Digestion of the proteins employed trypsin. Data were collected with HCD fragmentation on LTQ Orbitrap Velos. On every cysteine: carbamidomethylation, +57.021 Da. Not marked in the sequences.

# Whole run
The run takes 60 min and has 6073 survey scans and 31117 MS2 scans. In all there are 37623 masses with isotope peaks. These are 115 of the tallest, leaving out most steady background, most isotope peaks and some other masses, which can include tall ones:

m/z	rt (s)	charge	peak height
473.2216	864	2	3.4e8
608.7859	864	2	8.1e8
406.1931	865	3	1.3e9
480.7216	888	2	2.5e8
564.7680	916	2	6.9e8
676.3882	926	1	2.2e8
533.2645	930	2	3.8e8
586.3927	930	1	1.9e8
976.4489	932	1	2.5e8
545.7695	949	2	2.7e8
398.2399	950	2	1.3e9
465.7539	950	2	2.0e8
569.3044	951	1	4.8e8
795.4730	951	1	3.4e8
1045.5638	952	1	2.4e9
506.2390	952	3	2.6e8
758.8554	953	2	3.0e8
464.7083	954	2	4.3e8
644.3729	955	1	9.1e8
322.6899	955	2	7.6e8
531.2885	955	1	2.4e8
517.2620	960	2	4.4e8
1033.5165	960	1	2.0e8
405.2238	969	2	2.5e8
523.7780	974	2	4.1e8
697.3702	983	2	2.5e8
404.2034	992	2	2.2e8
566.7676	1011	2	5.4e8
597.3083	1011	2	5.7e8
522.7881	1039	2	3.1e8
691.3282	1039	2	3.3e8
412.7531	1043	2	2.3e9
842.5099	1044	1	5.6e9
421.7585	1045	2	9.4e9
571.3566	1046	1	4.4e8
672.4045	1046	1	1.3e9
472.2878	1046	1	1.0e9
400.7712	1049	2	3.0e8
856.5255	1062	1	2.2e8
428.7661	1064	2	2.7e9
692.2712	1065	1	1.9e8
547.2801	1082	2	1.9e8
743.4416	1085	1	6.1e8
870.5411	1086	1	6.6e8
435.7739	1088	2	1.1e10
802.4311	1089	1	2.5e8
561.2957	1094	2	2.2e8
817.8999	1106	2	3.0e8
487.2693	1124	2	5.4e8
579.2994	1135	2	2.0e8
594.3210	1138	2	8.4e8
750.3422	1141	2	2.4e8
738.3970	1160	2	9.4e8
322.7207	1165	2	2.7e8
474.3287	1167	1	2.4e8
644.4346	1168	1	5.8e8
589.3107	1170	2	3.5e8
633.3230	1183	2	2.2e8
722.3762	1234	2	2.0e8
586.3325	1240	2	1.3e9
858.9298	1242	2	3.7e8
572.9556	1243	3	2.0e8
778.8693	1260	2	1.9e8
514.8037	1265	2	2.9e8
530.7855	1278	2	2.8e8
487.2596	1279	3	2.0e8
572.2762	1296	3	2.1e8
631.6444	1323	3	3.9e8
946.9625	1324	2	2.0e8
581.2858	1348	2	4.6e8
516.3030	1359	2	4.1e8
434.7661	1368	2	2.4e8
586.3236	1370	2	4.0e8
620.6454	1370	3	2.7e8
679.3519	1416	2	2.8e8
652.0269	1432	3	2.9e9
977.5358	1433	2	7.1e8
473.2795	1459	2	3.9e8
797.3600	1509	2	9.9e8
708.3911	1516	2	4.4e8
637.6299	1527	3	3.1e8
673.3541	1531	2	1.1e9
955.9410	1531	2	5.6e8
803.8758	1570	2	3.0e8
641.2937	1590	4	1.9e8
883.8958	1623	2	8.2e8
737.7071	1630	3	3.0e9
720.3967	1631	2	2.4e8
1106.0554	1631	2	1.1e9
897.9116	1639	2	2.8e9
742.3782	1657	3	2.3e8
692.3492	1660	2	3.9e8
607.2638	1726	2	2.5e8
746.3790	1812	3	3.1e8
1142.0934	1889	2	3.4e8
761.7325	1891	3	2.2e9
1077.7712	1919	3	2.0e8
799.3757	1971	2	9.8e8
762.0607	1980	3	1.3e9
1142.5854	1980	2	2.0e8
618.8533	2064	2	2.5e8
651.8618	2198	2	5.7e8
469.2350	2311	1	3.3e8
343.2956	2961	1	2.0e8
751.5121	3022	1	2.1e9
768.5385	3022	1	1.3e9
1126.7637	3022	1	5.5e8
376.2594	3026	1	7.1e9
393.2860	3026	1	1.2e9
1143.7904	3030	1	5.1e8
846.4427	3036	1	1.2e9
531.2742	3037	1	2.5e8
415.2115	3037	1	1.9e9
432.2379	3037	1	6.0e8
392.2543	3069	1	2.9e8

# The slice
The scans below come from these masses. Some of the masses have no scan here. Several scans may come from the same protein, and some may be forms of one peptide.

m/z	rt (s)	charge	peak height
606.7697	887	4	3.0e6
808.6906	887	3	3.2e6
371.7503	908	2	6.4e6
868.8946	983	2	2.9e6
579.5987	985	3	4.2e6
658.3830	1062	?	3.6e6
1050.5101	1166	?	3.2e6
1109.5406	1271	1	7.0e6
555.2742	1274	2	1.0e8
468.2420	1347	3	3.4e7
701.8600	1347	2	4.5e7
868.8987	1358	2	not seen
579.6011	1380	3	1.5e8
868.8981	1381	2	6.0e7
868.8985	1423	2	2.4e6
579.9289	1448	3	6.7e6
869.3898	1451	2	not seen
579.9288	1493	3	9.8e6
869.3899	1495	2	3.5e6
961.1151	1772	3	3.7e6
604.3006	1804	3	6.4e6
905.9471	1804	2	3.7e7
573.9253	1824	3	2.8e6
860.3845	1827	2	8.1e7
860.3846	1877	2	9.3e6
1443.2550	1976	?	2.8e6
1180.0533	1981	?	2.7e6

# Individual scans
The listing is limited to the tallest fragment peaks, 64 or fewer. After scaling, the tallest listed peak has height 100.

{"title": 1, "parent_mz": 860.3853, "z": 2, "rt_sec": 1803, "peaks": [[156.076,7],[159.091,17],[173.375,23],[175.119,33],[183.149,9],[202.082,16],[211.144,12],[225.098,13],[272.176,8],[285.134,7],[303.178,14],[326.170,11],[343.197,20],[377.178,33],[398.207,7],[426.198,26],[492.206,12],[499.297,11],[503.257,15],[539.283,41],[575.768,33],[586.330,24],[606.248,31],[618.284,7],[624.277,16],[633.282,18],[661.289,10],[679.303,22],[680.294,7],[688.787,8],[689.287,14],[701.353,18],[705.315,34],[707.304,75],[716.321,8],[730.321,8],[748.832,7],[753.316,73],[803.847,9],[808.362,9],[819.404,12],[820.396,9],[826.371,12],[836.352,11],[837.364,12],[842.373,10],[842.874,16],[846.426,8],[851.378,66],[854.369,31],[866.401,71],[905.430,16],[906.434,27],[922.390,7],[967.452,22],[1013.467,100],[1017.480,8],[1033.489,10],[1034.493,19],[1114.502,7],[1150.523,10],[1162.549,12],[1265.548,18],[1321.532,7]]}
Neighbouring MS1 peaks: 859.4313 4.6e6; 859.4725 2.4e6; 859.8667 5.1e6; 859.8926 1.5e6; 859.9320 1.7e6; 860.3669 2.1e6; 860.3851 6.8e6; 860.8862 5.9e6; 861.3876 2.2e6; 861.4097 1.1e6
Best candidate: [-17.0265]-QLTEDHFLFNDSDR
Confidence in the match: very strong
Annotation:
* 1013.467 = y8
* 707.304 = b6
* 753.316 = y6
* 866.401 = y7
* 851.378 = precursor-H2O^2
* 175.119 = y1
* 377.178 = y3
* 575.768 = y9^2
* 854.369 = b7
* 606.248 = y5
* 967.452 = b8
* 679.303 = a6
* 1265.548 = y10
* 633.282 = y10^2
* 624.277 = y10-H2O^2
* 689.287 = b6-H2O
* 492.206 = y4
* 826.371 = a7
* 326.170 = b3
* 836.352 = b7-H2O
* 1150.523 = y9
* 285.134 = HF internal

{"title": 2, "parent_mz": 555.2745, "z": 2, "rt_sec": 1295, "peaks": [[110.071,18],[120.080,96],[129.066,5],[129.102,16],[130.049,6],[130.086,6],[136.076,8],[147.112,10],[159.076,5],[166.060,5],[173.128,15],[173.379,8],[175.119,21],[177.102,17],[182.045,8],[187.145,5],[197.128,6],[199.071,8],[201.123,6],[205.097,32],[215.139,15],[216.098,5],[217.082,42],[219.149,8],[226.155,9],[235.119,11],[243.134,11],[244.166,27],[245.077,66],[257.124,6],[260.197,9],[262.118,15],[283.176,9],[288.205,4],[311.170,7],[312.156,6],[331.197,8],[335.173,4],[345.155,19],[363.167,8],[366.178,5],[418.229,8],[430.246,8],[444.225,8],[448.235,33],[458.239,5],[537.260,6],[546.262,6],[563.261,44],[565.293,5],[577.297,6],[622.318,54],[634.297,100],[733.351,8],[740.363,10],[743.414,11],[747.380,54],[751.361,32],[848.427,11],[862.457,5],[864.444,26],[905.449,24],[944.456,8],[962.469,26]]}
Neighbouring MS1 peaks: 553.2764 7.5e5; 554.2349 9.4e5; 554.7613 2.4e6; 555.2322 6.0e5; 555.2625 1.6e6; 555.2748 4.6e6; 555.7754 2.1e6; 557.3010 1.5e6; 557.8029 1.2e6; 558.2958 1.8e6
Best candidate: FGGTLADCIR
Confidence in the match: very strong
Annotation:
* 634.297 = y5
* 120.080 = F immonium
* 747.380 = y6
* 563.261 = y4
* 448.235 = y3
* 205.097 = b2
* 962.469 = y9
* 905.449 = y8
* 175.119 = y1
* 345.155 = b4-H2O
* 177.102 = a2
* 215.139 = TL internal
* 262.118 = b3
* 848.427 = y7
* 944.456 = y9-H2O
* 363.167 = b4
* 444.225 = y8-H2O^2
* 197.128 = TL-H2O internal
* 546.262 = precursor-H2O^2
* 458.239 = b5-H2O
* 159.076 = GT internal
* 187.145 = TL-CO internal
* 216.098 = GGT internal
* 335.173 = a4
* 288.205 = y2

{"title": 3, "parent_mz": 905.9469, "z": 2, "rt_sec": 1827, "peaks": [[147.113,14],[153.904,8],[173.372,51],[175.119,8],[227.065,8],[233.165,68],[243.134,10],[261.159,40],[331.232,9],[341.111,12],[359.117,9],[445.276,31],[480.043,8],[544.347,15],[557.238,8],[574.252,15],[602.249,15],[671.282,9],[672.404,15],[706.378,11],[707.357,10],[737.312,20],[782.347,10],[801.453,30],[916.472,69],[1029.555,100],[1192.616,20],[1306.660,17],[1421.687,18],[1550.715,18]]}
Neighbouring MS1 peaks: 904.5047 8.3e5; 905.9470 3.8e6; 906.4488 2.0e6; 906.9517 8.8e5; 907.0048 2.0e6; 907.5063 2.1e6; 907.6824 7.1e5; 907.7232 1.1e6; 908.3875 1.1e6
Best candidate: FLEDNYLDEQVNAIK
Confidence in the match: very strong
Annotation:
* 1029.555 = y9
* 916.472 = y8
* 233.165 = a2
* 261.159 = b2
* 445.276 = y4
* 801.453 = y7
* 1192.616 = y10
* 1421.687 = y12
* 1550.715 = y13
* 1306.660 = y11
* 672.404 = y6
* 544.347 = y5
* 602.249 = b5-NH3
* 147.113 = y1
* 341.111 = EDN-H2O internal
* 243.134 = LE internal
* 359.117 = EDN internal
* 331.232 = y3

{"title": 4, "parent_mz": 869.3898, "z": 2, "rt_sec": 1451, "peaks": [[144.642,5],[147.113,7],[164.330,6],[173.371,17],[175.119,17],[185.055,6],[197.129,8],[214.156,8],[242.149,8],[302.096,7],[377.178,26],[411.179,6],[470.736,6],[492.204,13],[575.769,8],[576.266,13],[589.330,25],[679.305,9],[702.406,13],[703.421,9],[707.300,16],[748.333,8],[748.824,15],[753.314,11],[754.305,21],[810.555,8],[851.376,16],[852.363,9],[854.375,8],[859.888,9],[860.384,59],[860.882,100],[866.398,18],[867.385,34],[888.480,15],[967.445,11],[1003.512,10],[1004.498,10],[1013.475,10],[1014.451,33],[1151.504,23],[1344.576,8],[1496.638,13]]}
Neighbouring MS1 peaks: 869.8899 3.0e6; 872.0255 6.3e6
Relative to scan 1, this peptide measures about 18.01 Da heavier. The peaks in common include scan 1's y1, y3 and y4.
Best candidate: QLTEDHFLFN[+0.9840]DSDR
Confidence in the match: strong
Annotation:
* 860.882 = precursor-NH3^2
* 860.384 = precursor-H2O^2
* 867.385 = y7
* 1014.451 = y8
* 377.178 = y3
* 1151.504 = y9
* 754.305 = y6
* 175.119 = y1
* 707.300 = b6-NH3
* 748.824 = y12^2
* 492.204 = y4
* 1496.638 = y12
* 576.266 = y9^2
* 967.445 = b8-NH3
* 214.156 = a2
* 1344.576 = b11-NH3
* 854.375 = b7-NH3
* 242.149 = b2

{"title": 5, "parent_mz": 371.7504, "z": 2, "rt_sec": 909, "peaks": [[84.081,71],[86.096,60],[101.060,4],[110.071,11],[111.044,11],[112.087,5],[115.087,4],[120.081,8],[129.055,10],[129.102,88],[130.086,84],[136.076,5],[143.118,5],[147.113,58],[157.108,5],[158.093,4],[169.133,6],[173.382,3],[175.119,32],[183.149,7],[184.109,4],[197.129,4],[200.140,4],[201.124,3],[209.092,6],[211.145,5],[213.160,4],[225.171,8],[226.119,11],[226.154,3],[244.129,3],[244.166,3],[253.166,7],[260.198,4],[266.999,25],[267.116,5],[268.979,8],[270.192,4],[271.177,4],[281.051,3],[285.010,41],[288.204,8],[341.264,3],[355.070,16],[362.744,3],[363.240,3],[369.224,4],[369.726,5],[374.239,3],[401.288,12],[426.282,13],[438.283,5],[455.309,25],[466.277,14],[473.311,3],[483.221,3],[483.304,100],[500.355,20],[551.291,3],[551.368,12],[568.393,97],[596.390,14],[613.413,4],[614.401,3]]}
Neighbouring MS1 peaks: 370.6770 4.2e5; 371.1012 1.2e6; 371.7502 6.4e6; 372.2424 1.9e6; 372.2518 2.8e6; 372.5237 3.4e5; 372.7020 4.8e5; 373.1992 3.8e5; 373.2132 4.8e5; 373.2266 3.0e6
Best candidate: RLVGGIK
Confidence in the match: very strong
Annotation:
* 483.304 = b5
* 568.393 = a6
* 129.102 = y1-H2O
* 130.086 = y1-NH3
* 84.081 = K-NH3 immonium
* 86.096 = L/I immonium
* 147.113 = y1
* 455.309 = a5
* 466.277 = b5-NH3
* 596.390 = b6
* 426.282 = b4
* 253.166 = b2-NH3
* 112.087 = R-NH3 immonium
* 260.198 = y2
* 270.192 = b2
* 374.239 = y4
* 341.264 = a3
* 363.240 = precursor-NH3^2
* 362.744 = precursor-H2O^2
* 473.311 = y5

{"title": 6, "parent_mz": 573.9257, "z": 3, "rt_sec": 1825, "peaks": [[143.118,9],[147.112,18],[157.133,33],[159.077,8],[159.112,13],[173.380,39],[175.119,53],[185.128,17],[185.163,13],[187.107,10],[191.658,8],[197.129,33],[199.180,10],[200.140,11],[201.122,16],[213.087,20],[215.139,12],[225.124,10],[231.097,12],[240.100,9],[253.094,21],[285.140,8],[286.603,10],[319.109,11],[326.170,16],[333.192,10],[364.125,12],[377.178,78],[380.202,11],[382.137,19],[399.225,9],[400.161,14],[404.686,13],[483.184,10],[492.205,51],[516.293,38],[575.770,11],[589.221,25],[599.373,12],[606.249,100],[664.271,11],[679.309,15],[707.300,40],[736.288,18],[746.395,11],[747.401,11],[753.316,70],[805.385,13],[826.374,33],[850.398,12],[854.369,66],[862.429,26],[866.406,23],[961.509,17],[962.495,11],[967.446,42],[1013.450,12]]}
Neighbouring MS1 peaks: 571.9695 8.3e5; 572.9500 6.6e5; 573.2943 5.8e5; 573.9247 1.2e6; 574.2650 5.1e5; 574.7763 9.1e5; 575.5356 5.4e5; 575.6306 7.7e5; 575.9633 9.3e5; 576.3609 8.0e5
Same neutral mass as scan 1, at another charge and at about the same time. Recurring here: that scan's b8, y1, y3, y4, y5, y6, y7 and y9^2.
Best candidate: [-17.0265]-QLTEDHFLFNDSDR
Confidence in the match: very strong
Annotation:
* 606.249 = y5
* 377.178 = y3
* 753.316 = y6
* 854.369 = b7
* 175.119 = y1
* 492.205 = y4
* 967.446 = b8
* 707.300 = b6
* 197.129 = a2
* 826.374 = a7
* 589.221 = y5-NH3
* 866.406 = y7
* 253.094 = DH internal
* 213.087 = TE-H2O internal
* 382.137 = EDH internal
* 736.288 = y6-NH3
* 326.170 = b3
* 679.309 = a6
* 400.161 = DHF internal
* 364.125 = EDH-H2O internal
* 215.139 = LT internal
* 231.097 = TE internal
* 575.770 = y9^2
* 225.124 = b2
* 483.184 = TEDH internal

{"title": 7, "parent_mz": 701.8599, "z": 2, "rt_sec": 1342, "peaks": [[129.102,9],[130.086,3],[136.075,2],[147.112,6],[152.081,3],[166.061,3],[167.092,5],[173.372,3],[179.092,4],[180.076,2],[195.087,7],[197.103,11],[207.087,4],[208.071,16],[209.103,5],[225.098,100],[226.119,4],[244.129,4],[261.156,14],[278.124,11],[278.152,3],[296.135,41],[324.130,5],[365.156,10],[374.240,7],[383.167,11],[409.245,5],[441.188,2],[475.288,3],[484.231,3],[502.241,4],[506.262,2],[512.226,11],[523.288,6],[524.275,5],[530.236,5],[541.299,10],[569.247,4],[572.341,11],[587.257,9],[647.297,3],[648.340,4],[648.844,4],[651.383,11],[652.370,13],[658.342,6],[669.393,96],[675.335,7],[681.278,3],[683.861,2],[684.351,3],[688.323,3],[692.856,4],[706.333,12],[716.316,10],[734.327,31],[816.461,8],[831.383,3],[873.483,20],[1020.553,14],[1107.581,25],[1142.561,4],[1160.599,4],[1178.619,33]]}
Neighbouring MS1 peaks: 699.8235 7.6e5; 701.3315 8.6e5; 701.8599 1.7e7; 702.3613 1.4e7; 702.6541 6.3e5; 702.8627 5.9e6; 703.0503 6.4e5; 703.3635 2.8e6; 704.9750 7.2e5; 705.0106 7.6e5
Best candidate: SHASFGFPPTLNK
Confidence in the match: very strong
Annotation:
* 225.098 = b2
* 669.393 = y6
* 296.135 = b3
* 1178.619 = y11
* 734.327 = b7
* 1107.581 = y10
* 873.483 = y8
* 261.156 = y2
* 1020.553 = y9
* 652.370 = y6-NH3
* 706.333 = a7
* 278.124 = b3-H2O
* 383.167 = b4
* 651.383 = y6-H2O
* 572.341 = y5
* 197.103 = a2
* 512.226 = b5-H2O
* 716.316 = b7-H2O
* 365.156 = b4-H2O
* 129.102 = y1-H2O
* 587.257 = b6
* 816.461 = y7
* 374.240 = y3
* 147.112 = y1
* 658.342 = y12^2
* 523.288 = PPTLN internal
* 409.245 = PPTL internal
* 530.236 = b5
* 209.103 = HA internal
* 692.856 = precursor-H2O^2
* 207.087 = b2-H2O
* 244.129 = y2-NH3
* 1160.599 = y11-H2O
* 569.247 = b6-H2O
* 502.241 = a5
* 1142.561 = b11
* 831.383 = b8
* 475.288 = y4
* 130.086 = y1-NH3

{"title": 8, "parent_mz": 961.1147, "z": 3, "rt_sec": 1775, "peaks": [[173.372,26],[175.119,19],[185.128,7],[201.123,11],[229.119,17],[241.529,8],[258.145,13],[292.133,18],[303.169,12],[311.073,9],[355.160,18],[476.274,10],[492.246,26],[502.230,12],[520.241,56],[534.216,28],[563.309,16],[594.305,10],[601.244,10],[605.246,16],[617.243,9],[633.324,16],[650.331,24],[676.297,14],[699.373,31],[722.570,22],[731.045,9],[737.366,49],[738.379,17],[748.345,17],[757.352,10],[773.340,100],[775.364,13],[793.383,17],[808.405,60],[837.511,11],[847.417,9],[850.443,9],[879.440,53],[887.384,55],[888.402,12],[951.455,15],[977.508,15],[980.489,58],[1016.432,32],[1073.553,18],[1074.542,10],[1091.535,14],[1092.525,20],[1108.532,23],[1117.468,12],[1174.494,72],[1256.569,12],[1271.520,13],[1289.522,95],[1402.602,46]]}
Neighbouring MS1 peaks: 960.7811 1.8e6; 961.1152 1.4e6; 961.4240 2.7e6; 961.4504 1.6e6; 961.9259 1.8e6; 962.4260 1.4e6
Best candidate: EKLCYVALDFEQEMAM[+15.9949]VASSSSLEK
Confidence in the match: weak
Other candidates: EKLCYVALDFEQEM[+15.9949]AMVASSSSLEK, very weak
Too few site-determining ions to place the modification firmly.
Annotation, taking the likeliest candidate:
* 808.405 = y8
* 737.366 = y7
* 534.216 = FEQE internal
* 650.331 = y6
* 1108.532 = y11-NH3
* 1092.525 = b9
* 748.345 = y14-H2O^2
* 793.383 = b6
* 563.309 = y5
* 977.508 = b8
* 258.145 = b2
* 1256.569 = y12
* 476.274 = y4
* 1074.542 = b9-H2O
* 757.352 = y14^2
* 847.417 = b7-NH3

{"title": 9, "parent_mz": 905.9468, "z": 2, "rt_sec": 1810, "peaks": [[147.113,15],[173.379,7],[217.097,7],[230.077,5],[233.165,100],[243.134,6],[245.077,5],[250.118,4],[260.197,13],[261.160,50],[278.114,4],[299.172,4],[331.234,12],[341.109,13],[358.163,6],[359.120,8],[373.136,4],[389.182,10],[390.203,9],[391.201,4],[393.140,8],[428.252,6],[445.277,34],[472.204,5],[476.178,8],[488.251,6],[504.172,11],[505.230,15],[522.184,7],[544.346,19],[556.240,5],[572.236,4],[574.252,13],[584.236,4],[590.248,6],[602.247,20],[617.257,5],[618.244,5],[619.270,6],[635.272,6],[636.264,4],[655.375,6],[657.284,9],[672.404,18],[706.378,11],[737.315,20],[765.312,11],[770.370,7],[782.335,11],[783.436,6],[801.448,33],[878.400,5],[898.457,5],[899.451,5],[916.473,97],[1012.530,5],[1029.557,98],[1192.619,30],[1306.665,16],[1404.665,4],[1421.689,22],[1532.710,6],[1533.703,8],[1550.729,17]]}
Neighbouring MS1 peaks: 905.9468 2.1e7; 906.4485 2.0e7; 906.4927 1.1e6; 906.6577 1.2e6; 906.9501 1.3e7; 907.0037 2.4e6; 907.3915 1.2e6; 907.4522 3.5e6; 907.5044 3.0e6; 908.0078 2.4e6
Same precursor as scan 3 and at about the same time. Recurring here: that scan's y6, y7, y8, y9, y10, y11, y12 and y13.
Best candidate: FLEDNYLDEQVNAIK
Confidence in the match: very strong
Annotation:
* 233.165 = a2
* 1029.557 = y9
* 916.473 = y8
* 261.160 = b2
* 445.277 = y4
* 801.448 = y7
* 1192.619 = y10
* 1421.689 = y12
* 602.247 = b5-NH3
* 544.346 = y5
* 672.404 = y6
* 1550.729 = y13
* 1306.665 = y11
* 505.230 = b4
* 147.113 = y1
* 260.197 = y2
* 341.109 = EDN-H2O internal
* 331.234 = y3
* 782.335 = b6
* 765.312 = b6-NH3
* 390.203 = b3
* 1533.703 = y13-H2O+i
* 359.120 = EDN internal
* 393.140 = DNY internal
* 522.184 = EDNY internal
* 619.270 = b5
* 655.375 = y6-NH3
* 783.436 = y7-H2O
* 358.163 = LED internal
* 1532.710 = y13-H2O
* 243.134 = LE internal
* 428.252 = y4-NH3
* 878.400 = b7-NH3
* 472.204 = LEDN internal
* 899.451 = y8-NH3
* 1012.530 = y9-NH3
* 245.077 = ED internal
* 230.077 = DN internal
* 898.457 = y8-H2O
* 250.118 = NY-CO internal
* 278.114 = NY internal
* 1404.665 = y12-NH3
* 391.201 = NYL internal
* 373.136 = DEQ internal
* 299.172 = NAI internal

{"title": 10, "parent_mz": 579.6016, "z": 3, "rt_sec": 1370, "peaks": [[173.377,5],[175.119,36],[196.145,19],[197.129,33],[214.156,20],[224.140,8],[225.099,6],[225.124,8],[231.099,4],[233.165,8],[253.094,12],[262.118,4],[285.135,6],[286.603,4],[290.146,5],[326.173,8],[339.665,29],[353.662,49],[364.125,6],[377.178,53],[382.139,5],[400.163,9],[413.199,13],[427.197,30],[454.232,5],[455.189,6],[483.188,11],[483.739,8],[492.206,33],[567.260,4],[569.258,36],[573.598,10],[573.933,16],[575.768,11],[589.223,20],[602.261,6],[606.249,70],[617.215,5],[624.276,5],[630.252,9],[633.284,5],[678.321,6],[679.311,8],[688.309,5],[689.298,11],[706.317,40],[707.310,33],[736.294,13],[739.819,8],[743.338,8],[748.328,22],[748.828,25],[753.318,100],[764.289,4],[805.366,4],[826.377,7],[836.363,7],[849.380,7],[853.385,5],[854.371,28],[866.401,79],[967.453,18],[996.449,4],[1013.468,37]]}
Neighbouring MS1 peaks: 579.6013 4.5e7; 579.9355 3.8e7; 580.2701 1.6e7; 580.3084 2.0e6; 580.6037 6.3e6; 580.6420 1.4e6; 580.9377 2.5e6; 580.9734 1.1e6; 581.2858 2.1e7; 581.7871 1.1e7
Compared with scan 4, this peptide measures about 0.98 Da lighter. The peaks in common include that scan's y1, y3 and y4. Moved by the same mass, divided by the ion's charge: that scan's y6 to 753.318, y7 to 866.401, y8 to 1013.468, y9^2 to 575.768, y12^2 to 748.328.
Best candidate: QLTEDHFLFNDSDR
Confidence in the match: very strong
Annotation:
* 753.318 = y6
* 866.401 = y7
* 606.249 = y5
* 377.178 = y3
* 353.662 = b6-H2O^2
* 706.317 = b6-H2O
* 1013.468 = y8
* 175.119 = y1
* 569.258 = b5-H2O
* 492.206 = y4
* 427.197 = b7-H2O^2
* 854.371 = b7-NH3
* 748.828 = y12^2+i
* 748.328 = y12^2
* 589.223 = y5-NH3
* 214.156 = a2
* 967.453 = b8-NH3
* 573.933 = precursor-H2O^3+i
* 736.294 = y6-NH3
* 253.094 = DH internal
* 483.188 = TEDH internal
* 575.768 = y9^2
* 573.598 = precursor-H2O^3
* 400.163 = DHF internal
* 483.739 = b8-H2O^2
* 326.173 = b3-NH3
* 739.819 = y12-NH3^2
* 224.140 = b2-H2O
* 225.124 = b2-NH3
* 849.380 = y7-NH3
* 364.125 = EDH-H2O internal
* 225.099 = DH-CO internal
* 285.135 = HF internal
* 454.232 = b4-H2O
* 633.284 = y10^2
* 853.385 = b7-H2O
* 382.139 = EDH internal
* 624.276 = y10-H2O^2
* 290.146 = y2
* 567.260 = y9-NH3^2
* 996.449 = y8-NH3
* 231.099 = TE internal
* 262.118 = FN internal

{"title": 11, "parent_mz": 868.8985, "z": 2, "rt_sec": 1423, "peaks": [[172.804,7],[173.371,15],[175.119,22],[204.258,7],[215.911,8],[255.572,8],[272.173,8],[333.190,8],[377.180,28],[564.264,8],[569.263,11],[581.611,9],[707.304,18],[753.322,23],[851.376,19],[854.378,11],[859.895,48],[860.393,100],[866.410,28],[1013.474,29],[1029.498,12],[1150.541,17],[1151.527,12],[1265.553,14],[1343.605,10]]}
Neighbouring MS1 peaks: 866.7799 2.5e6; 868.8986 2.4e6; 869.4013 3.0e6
The same neutral mass as scan 10, in a different charge state. Recurring here: that scan's y1, y3, y6, y7 and y8.
Best candidate: QLTEDHFLFNDSDR
Confidence in the match: very strong
Annotation:
* 860.393 = precursor-NH3^2
* 859.895 = precursor-H2O^2
* 1013.474 = y8
* 866.410 = y7
* 377.180 = y3
* 753.322 = y6
* 175.119 = y1
* 707.304 = b6-NH3
* 1150.541 = y9
* 1265.553 = y10
* 569.263 = b5-H2O
* 854.378 = b7-NH3
* 1343.605 = b11-NH3

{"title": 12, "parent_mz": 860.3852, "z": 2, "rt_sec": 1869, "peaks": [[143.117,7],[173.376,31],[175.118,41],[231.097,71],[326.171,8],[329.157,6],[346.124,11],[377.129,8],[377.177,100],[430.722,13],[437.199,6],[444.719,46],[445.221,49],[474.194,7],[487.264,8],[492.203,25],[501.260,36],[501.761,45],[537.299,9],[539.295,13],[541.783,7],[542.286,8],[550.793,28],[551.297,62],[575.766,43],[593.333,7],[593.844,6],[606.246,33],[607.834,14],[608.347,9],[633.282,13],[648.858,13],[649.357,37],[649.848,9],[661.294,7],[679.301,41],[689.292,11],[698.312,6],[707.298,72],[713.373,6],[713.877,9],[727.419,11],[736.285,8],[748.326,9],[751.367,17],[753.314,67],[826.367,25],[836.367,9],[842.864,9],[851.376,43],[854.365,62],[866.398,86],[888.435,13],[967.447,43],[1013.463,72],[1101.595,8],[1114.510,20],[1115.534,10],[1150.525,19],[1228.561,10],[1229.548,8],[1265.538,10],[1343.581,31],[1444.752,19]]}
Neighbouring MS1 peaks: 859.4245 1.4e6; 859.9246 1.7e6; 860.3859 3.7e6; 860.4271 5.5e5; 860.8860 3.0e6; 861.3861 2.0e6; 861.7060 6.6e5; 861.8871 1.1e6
Same precursor as scan 1. Shared peaks include scan 1's y4, y5, y6, y7, y8, y9, y9^2 and y10^2.
Best candidate: [-17.0265]-QLTEDHFLFNDSDR
Confidence in the match: very strong
Annotation:
* 377.177 = y3
* 866.398 = y7
* 1013.463 = y8
* 707.298 = b6
* 231.097 = TE internal
* 753.314 = y6
* 854.365 = b7
* 851.376 = precursor-H2O^2
* 575.766 = y9^2
* 967.447 = b8
* 679.301 = a6
* 175.118 = y1
* 606.246 = y5
* 1343.581 = b11
* 826.367 = a7
* 492.203 = y4
* 1114.510 = b9
* 1150.525 = y9
* 633.282 = y10^2
* 689.292 = b6-H2O
* 346.124 = TED internal
* 1228.561 = b10
* 748.326 = y12^2
* 326.171 = b3
* 736.285 = y6-NH3
* 474.194 = y4-H2O
* 437.199 = b4-H2O

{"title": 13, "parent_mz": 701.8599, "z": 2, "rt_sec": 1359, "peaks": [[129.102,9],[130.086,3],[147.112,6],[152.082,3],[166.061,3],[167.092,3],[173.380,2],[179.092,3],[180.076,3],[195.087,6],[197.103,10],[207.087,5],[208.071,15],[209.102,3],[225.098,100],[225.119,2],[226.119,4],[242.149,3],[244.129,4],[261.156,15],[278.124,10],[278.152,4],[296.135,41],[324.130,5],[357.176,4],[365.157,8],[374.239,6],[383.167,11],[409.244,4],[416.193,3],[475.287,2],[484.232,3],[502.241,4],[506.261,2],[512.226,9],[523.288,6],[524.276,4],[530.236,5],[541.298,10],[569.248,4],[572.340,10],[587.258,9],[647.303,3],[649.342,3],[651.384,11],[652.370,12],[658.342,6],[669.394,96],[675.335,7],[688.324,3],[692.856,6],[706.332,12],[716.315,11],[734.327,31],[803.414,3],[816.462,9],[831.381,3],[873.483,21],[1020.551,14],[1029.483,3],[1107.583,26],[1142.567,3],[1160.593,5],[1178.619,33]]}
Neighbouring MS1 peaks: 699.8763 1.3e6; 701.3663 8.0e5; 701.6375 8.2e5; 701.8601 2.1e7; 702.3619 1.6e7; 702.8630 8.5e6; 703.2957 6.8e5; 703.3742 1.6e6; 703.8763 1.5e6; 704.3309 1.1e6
Same precursor as scan 7 and at about the same time. Shared peaks include scan 7's y5, y6, y7, y8, y9, y10, y11 and y12^2.
Best candidate: SHASFGFPPTLNK
Confidence in the match: very strong
Annotation:
* 225.098 = b2
* 669.394 = y6
* 296.135 = b3
* 1178.619 = y11
* 734.327 = b7
* 1107.583 = y10
* 873.483 = y8
* 261.156 = y2
* 1020.551 = y9
* 706.332 = a7
* 652.370 = y6-NH3
* 716.315 = b7-H2O
* 651.384 = y6-H2O
* 383.167 = b4
* 572.340 = y5
* 278.124 = b3-H2O
* 197.103 = a2
* 587.258 = b6
* 816.462 = y7
* 512.226 = b5-H2O
* 129.102 = y1-H2O
* 365.157 = b4-H2O
* 147.112 = y1
* 523.288 = PPTLN internal
* 374.239 = y3
* 658.342 = y12^2
* 692.856 = precursor-H2O^2
* 207.087 = b2-H2O
* 530.236 = b5
* 409.244 = PPTL internal
* 569.248 = b6-H2O
* 502.241 = a5
* 244.129 = y2-NH3
* 130.086 = y1-NH3
* 1142.567 = b11
* 209.102 = HA internal
* 831.381 = b8
* 416.193 = b8^2
* 649.342 = y12-H2O^2
* 1029.483 = b10
* 475.287 = y4

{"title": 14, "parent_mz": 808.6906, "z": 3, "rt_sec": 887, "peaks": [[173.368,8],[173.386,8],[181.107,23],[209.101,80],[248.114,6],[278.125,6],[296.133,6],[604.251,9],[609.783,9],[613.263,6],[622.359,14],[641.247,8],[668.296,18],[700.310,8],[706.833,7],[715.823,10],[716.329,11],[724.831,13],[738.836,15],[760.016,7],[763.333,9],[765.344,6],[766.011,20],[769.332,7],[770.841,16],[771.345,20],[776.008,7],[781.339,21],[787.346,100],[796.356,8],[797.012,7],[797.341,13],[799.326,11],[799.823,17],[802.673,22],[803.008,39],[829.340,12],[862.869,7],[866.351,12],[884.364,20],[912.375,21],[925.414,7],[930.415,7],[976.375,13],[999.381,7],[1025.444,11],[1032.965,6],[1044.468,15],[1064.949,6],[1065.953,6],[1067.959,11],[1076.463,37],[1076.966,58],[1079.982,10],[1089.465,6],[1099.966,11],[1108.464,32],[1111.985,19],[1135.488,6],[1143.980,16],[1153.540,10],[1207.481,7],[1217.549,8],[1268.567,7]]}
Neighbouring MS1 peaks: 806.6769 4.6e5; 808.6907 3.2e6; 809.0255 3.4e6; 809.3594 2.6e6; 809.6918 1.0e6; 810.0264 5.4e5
Best candidate: HASSEEKDHADKLM[+15.9949]EYM[+15.9949]NTR
Confidence in the match: very strong
Annotation:
* 787.346 = precursor-CH4SO^3
* 209.101 = b2
* 803.008 = precursor-NH3^3
* 1108.464 = y18^2
* 181.107 = a2
* 802.673 = precursor-H2O^3
* 912.375 = y7-CH4SO
* 884.364 = b8
* 771.345 = y12^2+i
* 1111.985 = y19-CH4SO^2
* 668.296 = b12^2
* 770.841 = y12^2
* 1143.980 = y19^2
* 738.836 = y12-CH4SO^2
* 724.831 = b13^2
* 976.375 = y7
* 829.340 = y6
* 866.351 = b8-H2O
* 716.329 = b13-NH3^2
* 1099.966 = y18-NH3^2
* 715.823 = b13-H2O^2
* 604.251 = b11^2
* 1217.549 = y9
* 641.247 = b6
* 700.310 = y5
* 862.869 = b15^2
* 1207.481 = b11
* 769.332 = b7
* 1135.488 = y19-NH3^2
* 1064.949 = y17^2
* 1065.953 = b18-H2O^2
* 1089.465 = y8
* 296.133 = b3
* 278.125 = b3-H2O
* 765.344 = y6-CH4SO

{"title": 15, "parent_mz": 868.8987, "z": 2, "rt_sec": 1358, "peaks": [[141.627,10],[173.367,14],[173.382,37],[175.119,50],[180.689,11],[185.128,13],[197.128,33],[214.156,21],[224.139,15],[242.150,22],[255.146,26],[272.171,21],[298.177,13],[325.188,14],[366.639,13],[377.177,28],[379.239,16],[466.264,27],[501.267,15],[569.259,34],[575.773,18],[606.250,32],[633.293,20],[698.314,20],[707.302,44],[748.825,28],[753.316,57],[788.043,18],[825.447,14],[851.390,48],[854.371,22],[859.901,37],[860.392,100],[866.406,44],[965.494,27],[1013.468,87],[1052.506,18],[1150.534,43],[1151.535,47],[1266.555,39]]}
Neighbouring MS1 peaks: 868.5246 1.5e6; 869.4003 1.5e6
Same neutral mass as scan 10, in a different charge state and at about the same time. Recurring here: scan 10's y1, y3, y5, y6, y7, y8, y9^2 and y10^2.
Best candidate: QLTEDHFLFNDSDR
Confidence in the match: very strong
Annotation:
* 860.392 = precursor-NH3^2
* 1013.468 = y8
* 753.316 = y6
* 175.119 = y1
* 1151.535 = y9+i
* 866.406 = y7
* 707.302 = b6-NH3
* 1150.534 = y9
* 859.901 = precursor-H2O^2
* 569.259 = b5-H2O
* 606.250 = y5
* 377.177 = y3
* 854.371 = b7-NH3
* 242.150 = b2
* 214.156 = a2
* 633.293 = y10^2
* 575.773 = y9^2
* 224.139 = b2-H2O
* 325.188 = b3-H2O

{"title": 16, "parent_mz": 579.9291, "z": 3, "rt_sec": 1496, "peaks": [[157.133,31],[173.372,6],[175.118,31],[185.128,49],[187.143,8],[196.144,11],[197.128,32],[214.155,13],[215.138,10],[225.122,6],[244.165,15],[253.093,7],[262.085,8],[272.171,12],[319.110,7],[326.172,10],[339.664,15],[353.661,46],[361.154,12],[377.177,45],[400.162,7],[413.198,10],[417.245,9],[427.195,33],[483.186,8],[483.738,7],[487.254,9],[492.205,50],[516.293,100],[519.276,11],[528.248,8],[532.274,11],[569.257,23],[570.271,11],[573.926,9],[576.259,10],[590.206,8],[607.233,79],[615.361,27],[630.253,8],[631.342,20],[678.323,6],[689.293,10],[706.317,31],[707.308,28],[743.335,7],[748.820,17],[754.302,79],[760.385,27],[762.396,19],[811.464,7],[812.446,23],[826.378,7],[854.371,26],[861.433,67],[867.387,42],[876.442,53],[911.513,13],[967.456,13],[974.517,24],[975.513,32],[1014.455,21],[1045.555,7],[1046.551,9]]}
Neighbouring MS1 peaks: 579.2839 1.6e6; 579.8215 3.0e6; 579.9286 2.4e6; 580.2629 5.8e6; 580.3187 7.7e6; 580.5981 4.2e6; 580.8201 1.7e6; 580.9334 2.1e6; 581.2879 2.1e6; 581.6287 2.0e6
Same neutral mass as scan 4, at another charge. The peaks in common include scan 4's y1, y3, y4, y6, y7, y8, y9^2 and y12^2.
Best candidate: QLTEDHFLFN[+0.9840]DSDR
Confidence in the match: very strong
Annotation:
* 607.233 = y5
* 754.302 = y6
* 492.205 = y4
* 353.661 = b6-H2O^2
* 377.177 = y3
* 867.387 = y7
* 427.195 = b7-H2O^2
* 197.128 = LT-H2O internal
* 175.118 = y1
* 706.317 = b6-H2O
* 707.308 = b6-NH3
* 854.371 = b7-NH3
* 569.257 = b5-H2O
* 1014.455 = y8
* 748.820 = y12^2
* 967.456 = b8-NH3
* 214.155 = a2
* 215.138 = LT internal
* 326.172 = b3-NH3
* 576.259 = y9^2
* 689.293 = y11-H2O^2
* 573.926 = precursor-H2O^3
* 483.186 = TEDH internal
* 590.206 = y5-NH3
* 187.143 = LT-CO internal
* 253.093 = DH internal
* 483.738 = b8-H2O^2
* 400.162 = DHF internal
* 225.122 = b2-NH3

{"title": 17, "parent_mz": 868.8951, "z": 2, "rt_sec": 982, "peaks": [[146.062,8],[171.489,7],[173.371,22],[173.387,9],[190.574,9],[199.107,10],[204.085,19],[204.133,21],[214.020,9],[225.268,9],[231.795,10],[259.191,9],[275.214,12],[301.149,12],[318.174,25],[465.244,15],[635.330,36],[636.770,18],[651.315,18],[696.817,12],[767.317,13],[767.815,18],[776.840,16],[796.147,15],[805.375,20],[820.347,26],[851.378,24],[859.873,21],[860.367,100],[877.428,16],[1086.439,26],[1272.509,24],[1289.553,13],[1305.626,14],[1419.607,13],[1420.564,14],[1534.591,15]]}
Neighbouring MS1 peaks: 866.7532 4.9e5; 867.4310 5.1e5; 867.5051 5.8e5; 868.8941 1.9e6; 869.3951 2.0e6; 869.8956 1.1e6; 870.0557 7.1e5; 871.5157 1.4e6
Best candidate: PSSCSANRPEWFNGK
Confidence in the match: very strong
Annotation:
* 860.367 = b8
* 1086.439 = b10
* 820.347 = y14^2
* 318.174 = y3
* 1272.509 = b11
* 204.133 = y2
* 859.873 = precursor-H2O^2
* 767.815 = b13^2+i
* 636.770 = b11^2
* 651.315 = y5
* 776.840 = y13^2
* 877.428 = y7
* 465.244 = y4
* 1305.626 = y11
* 1419.607 = b12
* 767.317 = b13^2
* 301.149 = y3-NH3

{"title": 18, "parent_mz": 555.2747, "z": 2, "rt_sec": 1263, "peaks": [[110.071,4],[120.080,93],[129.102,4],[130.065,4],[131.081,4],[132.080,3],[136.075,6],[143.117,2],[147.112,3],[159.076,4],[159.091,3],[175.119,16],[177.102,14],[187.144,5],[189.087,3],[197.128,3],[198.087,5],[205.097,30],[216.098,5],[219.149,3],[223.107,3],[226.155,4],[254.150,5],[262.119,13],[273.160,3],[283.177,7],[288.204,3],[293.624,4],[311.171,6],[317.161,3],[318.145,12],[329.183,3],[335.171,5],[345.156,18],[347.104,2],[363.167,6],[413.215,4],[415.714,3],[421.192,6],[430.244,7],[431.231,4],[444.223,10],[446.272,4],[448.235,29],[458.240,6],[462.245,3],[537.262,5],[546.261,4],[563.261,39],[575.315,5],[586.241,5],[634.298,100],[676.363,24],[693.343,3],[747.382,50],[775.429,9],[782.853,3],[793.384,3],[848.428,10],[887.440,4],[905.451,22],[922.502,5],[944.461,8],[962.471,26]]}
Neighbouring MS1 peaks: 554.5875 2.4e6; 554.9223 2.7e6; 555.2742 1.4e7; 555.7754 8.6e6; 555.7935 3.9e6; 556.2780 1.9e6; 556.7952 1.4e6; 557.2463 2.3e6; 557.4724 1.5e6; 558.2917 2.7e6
Same precursor as scan 2. Recurring here: scan 2's y2, y3, y4, y5, y6, y7, y8 and y9.
Best candidate: FGGTLADCIR
Confidence in the match: very strong
Annotation:
* 634.298 = y5
* 120.080 = F immonium
* 747.382 = y6
* 563.261 = y4
* 205.097 = b2
* 448.235 = y3
* 962.471 = y9
* 905.451 = y8
* 345.156 = b4-H2O
* 175.119 = y1
* 177.102 = a2
* 262.119 = b3
* 444.223 = y8-H2O^2
* 848.428 = y7
* 944.461 = y9-H2O
* 363.167 = b4
* 458.240 = b5-H2O
* 216.098 = GGT internal
* 335.171 = a4
* 198.087 = GGT-H2O internal
* 159.076 = GT internal
* 887.440 = y8-H2O
* 131.081 = GT-CO internal
* 288.204 = y2
* 415.714 = y7-H2O^2
* 329.183 = GGTL internal
* 347.104 = ADC internal

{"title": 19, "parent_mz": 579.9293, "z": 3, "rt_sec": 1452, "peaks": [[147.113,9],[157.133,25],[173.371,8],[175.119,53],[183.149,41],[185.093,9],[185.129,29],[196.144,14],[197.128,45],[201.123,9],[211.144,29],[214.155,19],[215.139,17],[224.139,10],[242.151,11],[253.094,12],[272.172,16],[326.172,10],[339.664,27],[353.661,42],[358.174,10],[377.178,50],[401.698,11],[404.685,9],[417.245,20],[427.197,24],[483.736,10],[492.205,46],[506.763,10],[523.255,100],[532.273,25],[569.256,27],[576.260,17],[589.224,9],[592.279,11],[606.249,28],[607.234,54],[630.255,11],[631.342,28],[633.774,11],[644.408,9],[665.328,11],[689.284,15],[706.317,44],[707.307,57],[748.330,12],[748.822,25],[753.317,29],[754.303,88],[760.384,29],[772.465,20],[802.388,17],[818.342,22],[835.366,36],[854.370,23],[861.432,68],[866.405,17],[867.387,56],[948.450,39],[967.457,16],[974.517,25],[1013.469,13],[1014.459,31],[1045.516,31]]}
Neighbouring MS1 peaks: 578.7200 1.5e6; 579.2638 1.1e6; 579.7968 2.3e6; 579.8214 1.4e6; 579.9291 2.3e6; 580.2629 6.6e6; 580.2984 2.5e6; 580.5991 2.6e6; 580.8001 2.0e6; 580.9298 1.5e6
Same precursor as scan 16. The peaks in common include scan 16's y3, y4, y5, y6, y7, y8, y9^2 and y12^2.
Best candidate: QLTEDHFLFN[+0.9840]DSDR
Confidence in the match: very strong
Annotation:
* 523.255 = FLFN[+0.9840] internal
* 754.303 = y6
* 707.307 = b6-NH3
* 867.387 = y7
* 607.234 = y5
* 175.119 = y1
* 377.178 = y3
* 492.205 = y4
* 197.128 = LT-H2O internal
* 706.317 = b6-H2O
* 353.661 = b6-H2O^2
* 1014.459 = y8
* 569.256 = b5-H2O
* 748.822 = y12^2
* 427.197 = b7-H2O^2
* 854.370 = b7-NH3
* 214.155 = a2
* 215.139 = LT internal
* 576.260 = y9^2
* 967.457 = b8-NH3
* 689.284 = y11-H2O^2
* 253.094 = DH internal
* 633.774 = y10^2
* 242.151 = b2
* 224.139 = b2-H2O
* 483.736 = b8-H2O^2
* 326.172 = b3-NH3
* 589.224 = y5-H2O

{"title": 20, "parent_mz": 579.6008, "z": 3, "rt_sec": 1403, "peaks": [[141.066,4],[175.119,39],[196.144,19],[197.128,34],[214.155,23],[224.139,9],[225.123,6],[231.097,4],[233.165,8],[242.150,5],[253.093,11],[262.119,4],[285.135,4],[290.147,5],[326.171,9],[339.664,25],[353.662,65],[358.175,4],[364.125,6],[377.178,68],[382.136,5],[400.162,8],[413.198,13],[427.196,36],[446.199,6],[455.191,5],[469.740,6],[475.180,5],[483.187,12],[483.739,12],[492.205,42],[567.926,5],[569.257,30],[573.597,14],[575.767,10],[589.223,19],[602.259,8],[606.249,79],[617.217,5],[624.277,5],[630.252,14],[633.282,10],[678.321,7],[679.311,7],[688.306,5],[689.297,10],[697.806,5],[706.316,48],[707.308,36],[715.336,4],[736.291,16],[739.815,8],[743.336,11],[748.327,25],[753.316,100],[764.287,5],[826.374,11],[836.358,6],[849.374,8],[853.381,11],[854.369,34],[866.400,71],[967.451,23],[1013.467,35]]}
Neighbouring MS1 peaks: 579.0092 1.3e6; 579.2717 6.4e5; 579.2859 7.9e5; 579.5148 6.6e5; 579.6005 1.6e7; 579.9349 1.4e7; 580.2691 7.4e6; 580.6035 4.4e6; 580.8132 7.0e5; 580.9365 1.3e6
Same neutral mass as scan 11, at another charge and at about the same time. Recurring here: that scan's y1, y3, y6, y7 and y8.
Best candidate: QLTEDHFLFNDSDR
Confidence in the match: very strong
Annotation:
* 753.316 = y6
* 606.249 = y5
* 866.400 = y7
* 377.178 = y3
* 353.662 = b6-H2O^2
* 706.316 = b6-H2O
* 492.205 = y4
* 175.119 = y1
* 427.196 = b7-H2O^2
* 1013.467 = y8
* 854.369 = b7-NH3
* 569.257 = b5-H2O
* 748.327 = y12^2
* 967.451 = b8-NH3
* 214.155 = a2
* 589.223 = y5-NH3
* 736.291 = y6-NH3
* 573.597 = precursor-H2O^3
* 483.187 = TEDH internal
* 483.739 = b8-H2O^2
* 853.381 = b7-H2O
* 253.093 = DH internal
* 575.767 = y9^2
* 633.282 = y10^2
* 224.139 = b2-H2O
* 326.171 = b3-NH3
* 739.815 = y12-NH3^2
* 400.162 = DHF internal
* 849.374 = y7-NH3
* 225.123 = b2-NH3
* 364.125 = EDH-H2O internal
* 475.180 = y4-NH3
* 242.150 = b2
* 290.147 = y2
* 382.136 = EDH internal
* 697.806 = y11^2
* 624.277 = y10-H2O^2
* 262.119 = FN internal
* 231.097 = TE internal
* 285.135 = HF internal

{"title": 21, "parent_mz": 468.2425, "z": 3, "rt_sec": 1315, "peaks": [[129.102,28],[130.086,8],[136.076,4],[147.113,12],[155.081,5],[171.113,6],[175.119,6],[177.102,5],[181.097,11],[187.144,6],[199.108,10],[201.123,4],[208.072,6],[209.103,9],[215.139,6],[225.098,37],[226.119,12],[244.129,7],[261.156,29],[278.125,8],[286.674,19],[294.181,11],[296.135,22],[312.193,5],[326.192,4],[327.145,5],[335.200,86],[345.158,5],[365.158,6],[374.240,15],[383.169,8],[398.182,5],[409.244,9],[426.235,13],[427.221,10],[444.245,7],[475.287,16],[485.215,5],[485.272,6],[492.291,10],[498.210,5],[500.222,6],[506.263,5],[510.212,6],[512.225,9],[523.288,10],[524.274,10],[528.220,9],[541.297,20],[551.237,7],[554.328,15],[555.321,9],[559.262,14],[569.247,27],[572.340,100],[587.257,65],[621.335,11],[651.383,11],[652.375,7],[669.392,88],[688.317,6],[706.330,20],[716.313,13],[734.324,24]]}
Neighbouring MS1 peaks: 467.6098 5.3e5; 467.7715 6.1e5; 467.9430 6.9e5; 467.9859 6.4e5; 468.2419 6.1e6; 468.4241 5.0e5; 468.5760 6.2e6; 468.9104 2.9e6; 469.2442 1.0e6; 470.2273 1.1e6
The same neutral mass as scan 7, in a different charge state and at about the same time. Recurring here: scan 7's b6, b7, y1, y2, y3, y4, y5 and y6.
Best candidate: SHASFGFPPTLNK
Confidence in the match: very strong
Annotation:
* 572.340 = y5
* 669.392 = y6
* 335.200 = y6^2
* 587.257 = b6
* 225.098 = b2
* 261.156 = y2
* 129.102 = y1-H2O
* 569.247 = b6-H2O
* 734.324 = b7
* 296.135 = b3
* 706.330 = a7
* 286.674 = y5^2
* 475.287 = y4
* 374.240 = y3
* 554.328 = y5-H2O
* 559.262 = a6
* 716.313 = b7-H2O
* 426.235 = PTLN internal
* 147.113 = y1
* 651.383 = y6-H2O
* 181.097 = PT-H2O internal
* 294.181 = PTL-H2O internal
* 199.108 = PT internal
* 523.288 = PPTLN internal
* 209.103 = HA internal
* 409.244 = PPTL internal
* 512.225 = b5-H2O
* 278.125 = b3-H2O
* 130.086 = y1-NH3
* 383.169 = b4
* 244.129 = y2-NH3
* 215.139 = TL internal
* 187.144 = TL-CO internal
* 171.113 = PT-CO internal
* 365.158 = b4-H2O
* 312.193 = PTL internal
* 326.192 = y6-H2O^2

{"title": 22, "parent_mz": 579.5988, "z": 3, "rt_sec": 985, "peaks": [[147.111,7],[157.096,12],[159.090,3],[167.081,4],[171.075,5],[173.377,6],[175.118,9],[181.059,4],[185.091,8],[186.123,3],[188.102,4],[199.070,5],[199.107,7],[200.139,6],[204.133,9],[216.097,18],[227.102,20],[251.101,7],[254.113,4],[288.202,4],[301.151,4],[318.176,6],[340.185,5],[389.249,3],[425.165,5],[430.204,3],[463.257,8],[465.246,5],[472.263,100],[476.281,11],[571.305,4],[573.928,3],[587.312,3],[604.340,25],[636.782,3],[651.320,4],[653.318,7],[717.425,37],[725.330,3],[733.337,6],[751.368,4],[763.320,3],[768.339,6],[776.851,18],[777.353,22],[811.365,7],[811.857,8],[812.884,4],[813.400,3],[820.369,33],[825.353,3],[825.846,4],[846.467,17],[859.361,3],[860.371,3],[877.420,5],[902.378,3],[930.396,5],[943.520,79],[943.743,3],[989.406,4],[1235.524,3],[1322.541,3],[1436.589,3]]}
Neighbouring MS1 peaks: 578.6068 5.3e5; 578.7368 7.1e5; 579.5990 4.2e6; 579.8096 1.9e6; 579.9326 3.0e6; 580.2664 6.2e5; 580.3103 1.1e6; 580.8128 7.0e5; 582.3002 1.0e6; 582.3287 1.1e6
Same neutral mass as scan 17, in a different charge state and at about the same time. Shared peaks include scan 17's b8, b11^2, y2, y3, y4, y5, y7 and y13^2.
Best candidate: PSSCSANRPEWFNGK
Confidence in the match: very strong
Annotation:
* 820.369 = y14^2
* 777.353 = y13^2+i
* 776.851 = y13^2
* 157.096 = a2
* 204.133 = y2
* 811.857 = y14-NH3^2
* 185.091 = b2
* 653.318 = y11^2
* 811.365 = y14-H2O^2
* 147.111 = y1
* 733.337 = y12^2
* 318.176 = y3
* 768.339 = y13-NH3^2
* 877.420 = y7
* 465.246 = y4
* 301.151 = y3-NH3
* 651.320 = y5
* 254.113 = b3-H2O
* 167.081 = b2-H2O
* 573.928 = precursor-NH3^3
* 860.371 = b8
* 159.090 = W immonium
* 186.123 = y2-H2O
* 430.204 = y7-H2O^2
* 636.782 = b11^2

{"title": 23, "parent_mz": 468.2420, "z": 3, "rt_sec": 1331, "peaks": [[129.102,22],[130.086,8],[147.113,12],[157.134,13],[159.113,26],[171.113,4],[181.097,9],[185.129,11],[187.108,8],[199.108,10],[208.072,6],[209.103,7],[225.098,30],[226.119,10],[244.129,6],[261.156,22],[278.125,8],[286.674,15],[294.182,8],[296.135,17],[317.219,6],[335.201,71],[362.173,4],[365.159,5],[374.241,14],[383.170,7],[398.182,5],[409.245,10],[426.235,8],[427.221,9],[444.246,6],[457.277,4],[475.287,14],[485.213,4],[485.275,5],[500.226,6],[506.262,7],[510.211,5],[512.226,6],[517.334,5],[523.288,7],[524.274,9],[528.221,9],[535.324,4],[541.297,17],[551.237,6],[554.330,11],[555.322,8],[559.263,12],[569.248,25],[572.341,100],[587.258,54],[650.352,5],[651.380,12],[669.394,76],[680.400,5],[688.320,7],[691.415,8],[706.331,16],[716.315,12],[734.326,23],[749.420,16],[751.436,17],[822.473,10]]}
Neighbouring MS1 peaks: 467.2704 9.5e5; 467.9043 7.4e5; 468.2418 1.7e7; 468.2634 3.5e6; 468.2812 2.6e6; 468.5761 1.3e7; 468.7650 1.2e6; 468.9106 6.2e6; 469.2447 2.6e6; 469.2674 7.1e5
The same neutral mass as scan 7, at another charge and at about the same time. Shared peaks include scan 7's b6, b7, y1, y2, y3, y4, y5 and y6.
Best candidate: SHASFGFPPTLNK
Confidence in the match: very strong
Annotation:
* 572.341 = y5
* 669.394 = y6
* 335.201 = y6^2
* 587.258 = b6
* 225.098 = b2
* 569.248 = b6-H2O
* 734.326 = b7
* 261.156 = y2
* 129.102 = y1-H2O
* 296.135 = b3
* 706.331 = a7
* 286.674 = y5^2
* 475.287 = y4
* 374.241 = y3
* 559.263 = a6
* 716.315 = b7-H2O
* 651.380 = y6-H2O
* 147.113 = y1
* 554.330 = y5-H2O
* 409.245 = PPTL internal
* 199.108 = PT internal
* 181.097 = PT-H2O internal
* 130.086 = y1-NH3
* 278.125 = b3-H2O
* 426.235 = PTLN internal
* 209.103 = HA internal
* 523.288 = PPTLN internal
* 383.170 = b4
* 512.226 = b5-H2O
* 244.129 = y2-NH3
* 365.159 = b4-H2O
* 457.277 = y4-H2O
* 171.113 = PT-CO internal

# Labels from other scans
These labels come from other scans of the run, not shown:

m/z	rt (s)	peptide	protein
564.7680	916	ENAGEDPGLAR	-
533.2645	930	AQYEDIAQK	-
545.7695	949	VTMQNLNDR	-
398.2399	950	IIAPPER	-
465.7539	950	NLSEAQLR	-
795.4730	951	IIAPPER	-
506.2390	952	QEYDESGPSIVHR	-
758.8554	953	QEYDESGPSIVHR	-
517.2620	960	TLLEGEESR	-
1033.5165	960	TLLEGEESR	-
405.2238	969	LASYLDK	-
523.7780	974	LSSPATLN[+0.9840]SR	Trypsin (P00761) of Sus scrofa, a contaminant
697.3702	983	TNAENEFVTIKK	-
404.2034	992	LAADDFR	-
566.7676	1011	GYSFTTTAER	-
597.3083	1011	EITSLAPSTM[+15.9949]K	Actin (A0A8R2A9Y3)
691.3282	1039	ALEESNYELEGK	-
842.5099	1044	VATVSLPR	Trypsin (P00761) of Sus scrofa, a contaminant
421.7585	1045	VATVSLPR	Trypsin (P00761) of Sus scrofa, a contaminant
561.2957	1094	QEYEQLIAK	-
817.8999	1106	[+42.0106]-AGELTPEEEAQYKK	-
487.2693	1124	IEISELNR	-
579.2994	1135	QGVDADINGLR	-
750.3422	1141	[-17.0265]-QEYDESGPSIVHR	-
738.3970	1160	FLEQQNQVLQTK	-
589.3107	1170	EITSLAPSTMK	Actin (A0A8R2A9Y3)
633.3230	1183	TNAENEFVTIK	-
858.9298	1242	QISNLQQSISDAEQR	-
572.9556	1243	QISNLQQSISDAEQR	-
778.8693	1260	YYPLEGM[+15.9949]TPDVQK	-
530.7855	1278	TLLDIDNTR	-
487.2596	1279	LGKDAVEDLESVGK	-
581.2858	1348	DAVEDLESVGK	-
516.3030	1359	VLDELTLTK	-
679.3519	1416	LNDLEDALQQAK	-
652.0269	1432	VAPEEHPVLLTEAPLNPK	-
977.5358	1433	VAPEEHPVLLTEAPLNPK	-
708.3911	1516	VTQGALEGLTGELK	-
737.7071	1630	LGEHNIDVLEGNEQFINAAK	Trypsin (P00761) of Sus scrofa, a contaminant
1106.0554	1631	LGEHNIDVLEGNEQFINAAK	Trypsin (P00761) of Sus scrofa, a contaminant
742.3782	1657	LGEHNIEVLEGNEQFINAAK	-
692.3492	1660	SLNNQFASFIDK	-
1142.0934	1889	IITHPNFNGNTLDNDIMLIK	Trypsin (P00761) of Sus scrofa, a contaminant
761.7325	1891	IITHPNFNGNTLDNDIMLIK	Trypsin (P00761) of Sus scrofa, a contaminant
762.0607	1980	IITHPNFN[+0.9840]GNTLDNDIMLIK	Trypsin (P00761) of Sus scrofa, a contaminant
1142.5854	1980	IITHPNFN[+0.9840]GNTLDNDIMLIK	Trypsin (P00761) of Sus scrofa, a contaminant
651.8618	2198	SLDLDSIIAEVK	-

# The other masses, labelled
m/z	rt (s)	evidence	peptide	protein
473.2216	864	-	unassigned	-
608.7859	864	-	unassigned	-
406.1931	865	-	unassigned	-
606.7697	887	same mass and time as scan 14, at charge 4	HASSEEKDHADKLM[+15.9949]EYM[+15.9949]NTR	-
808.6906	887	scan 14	HASSEEKDHADKLM[+15.9949]EYM[+15.9949]NTR	-
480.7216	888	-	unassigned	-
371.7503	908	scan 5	RLVGGIK	-
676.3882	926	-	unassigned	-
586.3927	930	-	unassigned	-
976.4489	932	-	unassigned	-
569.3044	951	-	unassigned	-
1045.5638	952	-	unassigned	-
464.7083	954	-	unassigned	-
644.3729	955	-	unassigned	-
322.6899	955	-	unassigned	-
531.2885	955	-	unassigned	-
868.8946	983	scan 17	PSSCSANRPEWFNGK	-
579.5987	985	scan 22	PSSCSANRPEWFNGK	-
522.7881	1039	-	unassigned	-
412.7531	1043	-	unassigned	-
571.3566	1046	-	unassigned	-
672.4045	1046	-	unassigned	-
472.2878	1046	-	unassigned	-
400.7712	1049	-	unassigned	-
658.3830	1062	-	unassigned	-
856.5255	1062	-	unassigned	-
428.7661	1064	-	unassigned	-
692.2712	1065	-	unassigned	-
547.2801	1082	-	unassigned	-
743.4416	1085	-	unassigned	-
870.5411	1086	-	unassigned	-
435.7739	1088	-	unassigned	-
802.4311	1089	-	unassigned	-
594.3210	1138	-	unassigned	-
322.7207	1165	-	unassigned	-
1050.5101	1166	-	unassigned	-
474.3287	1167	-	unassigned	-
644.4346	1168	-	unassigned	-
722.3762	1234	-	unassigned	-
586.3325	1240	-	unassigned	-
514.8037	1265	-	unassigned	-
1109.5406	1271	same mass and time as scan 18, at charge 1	FGGTLADCIR	-
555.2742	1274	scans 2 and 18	FGGTLADCIR	-
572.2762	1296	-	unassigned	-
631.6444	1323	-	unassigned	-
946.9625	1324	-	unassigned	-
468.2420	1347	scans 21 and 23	SHASFGFPPTLNK	-
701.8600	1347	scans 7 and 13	SHASFGFPPTLNK	-
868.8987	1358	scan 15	QLTEDHFLFNDSDR	-
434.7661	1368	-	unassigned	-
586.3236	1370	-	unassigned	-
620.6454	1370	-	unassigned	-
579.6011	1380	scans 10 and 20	QLTEDHFLFNDSDR	-
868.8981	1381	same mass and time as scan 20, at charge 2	QLTEDHFLFNDSDR	-
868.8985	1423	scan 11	QLTEDHFLFNDSDR	-
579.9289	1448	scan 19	QLTEDHFLFN[+0.9840]DSDR	-
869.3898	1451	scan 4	QLTEDHFLFN[+0.9840]DSDR	-
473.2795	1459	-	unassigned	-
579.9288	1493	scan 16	QLTEDHFLFN[+0.9840]DSDR	-
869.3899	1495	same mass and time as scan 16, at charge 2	QLTEDHFLFN[+0.9840]DSDR	-
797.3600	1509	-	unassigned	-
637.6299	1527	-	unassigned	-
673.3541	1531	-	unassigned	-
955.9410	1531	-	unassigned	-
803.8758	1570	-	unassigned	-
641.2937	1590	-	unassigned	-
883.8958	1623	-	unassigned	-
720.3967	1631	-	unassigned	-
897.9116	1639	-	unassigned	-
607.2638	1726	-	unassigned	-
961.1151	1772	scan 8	EKLCYVALDFEQEMAM[+15.9949]VASSSSLEK (site uncertain)	-
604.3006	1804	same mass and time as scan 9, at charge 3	FLEDNYLDEQVNAIK	-
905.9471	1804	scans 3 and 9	FLEDNYLDEQVNAIK	-
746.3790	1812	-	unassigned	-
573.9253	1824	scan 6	[-17.0265]-QLTEDHFLFNDSDR	-
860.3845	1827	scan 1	[-17.0265]-QLTEDHFLFNDSDR	-
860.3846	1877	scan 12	[-17.0265]-QLTEDHFLFNDSDR	-
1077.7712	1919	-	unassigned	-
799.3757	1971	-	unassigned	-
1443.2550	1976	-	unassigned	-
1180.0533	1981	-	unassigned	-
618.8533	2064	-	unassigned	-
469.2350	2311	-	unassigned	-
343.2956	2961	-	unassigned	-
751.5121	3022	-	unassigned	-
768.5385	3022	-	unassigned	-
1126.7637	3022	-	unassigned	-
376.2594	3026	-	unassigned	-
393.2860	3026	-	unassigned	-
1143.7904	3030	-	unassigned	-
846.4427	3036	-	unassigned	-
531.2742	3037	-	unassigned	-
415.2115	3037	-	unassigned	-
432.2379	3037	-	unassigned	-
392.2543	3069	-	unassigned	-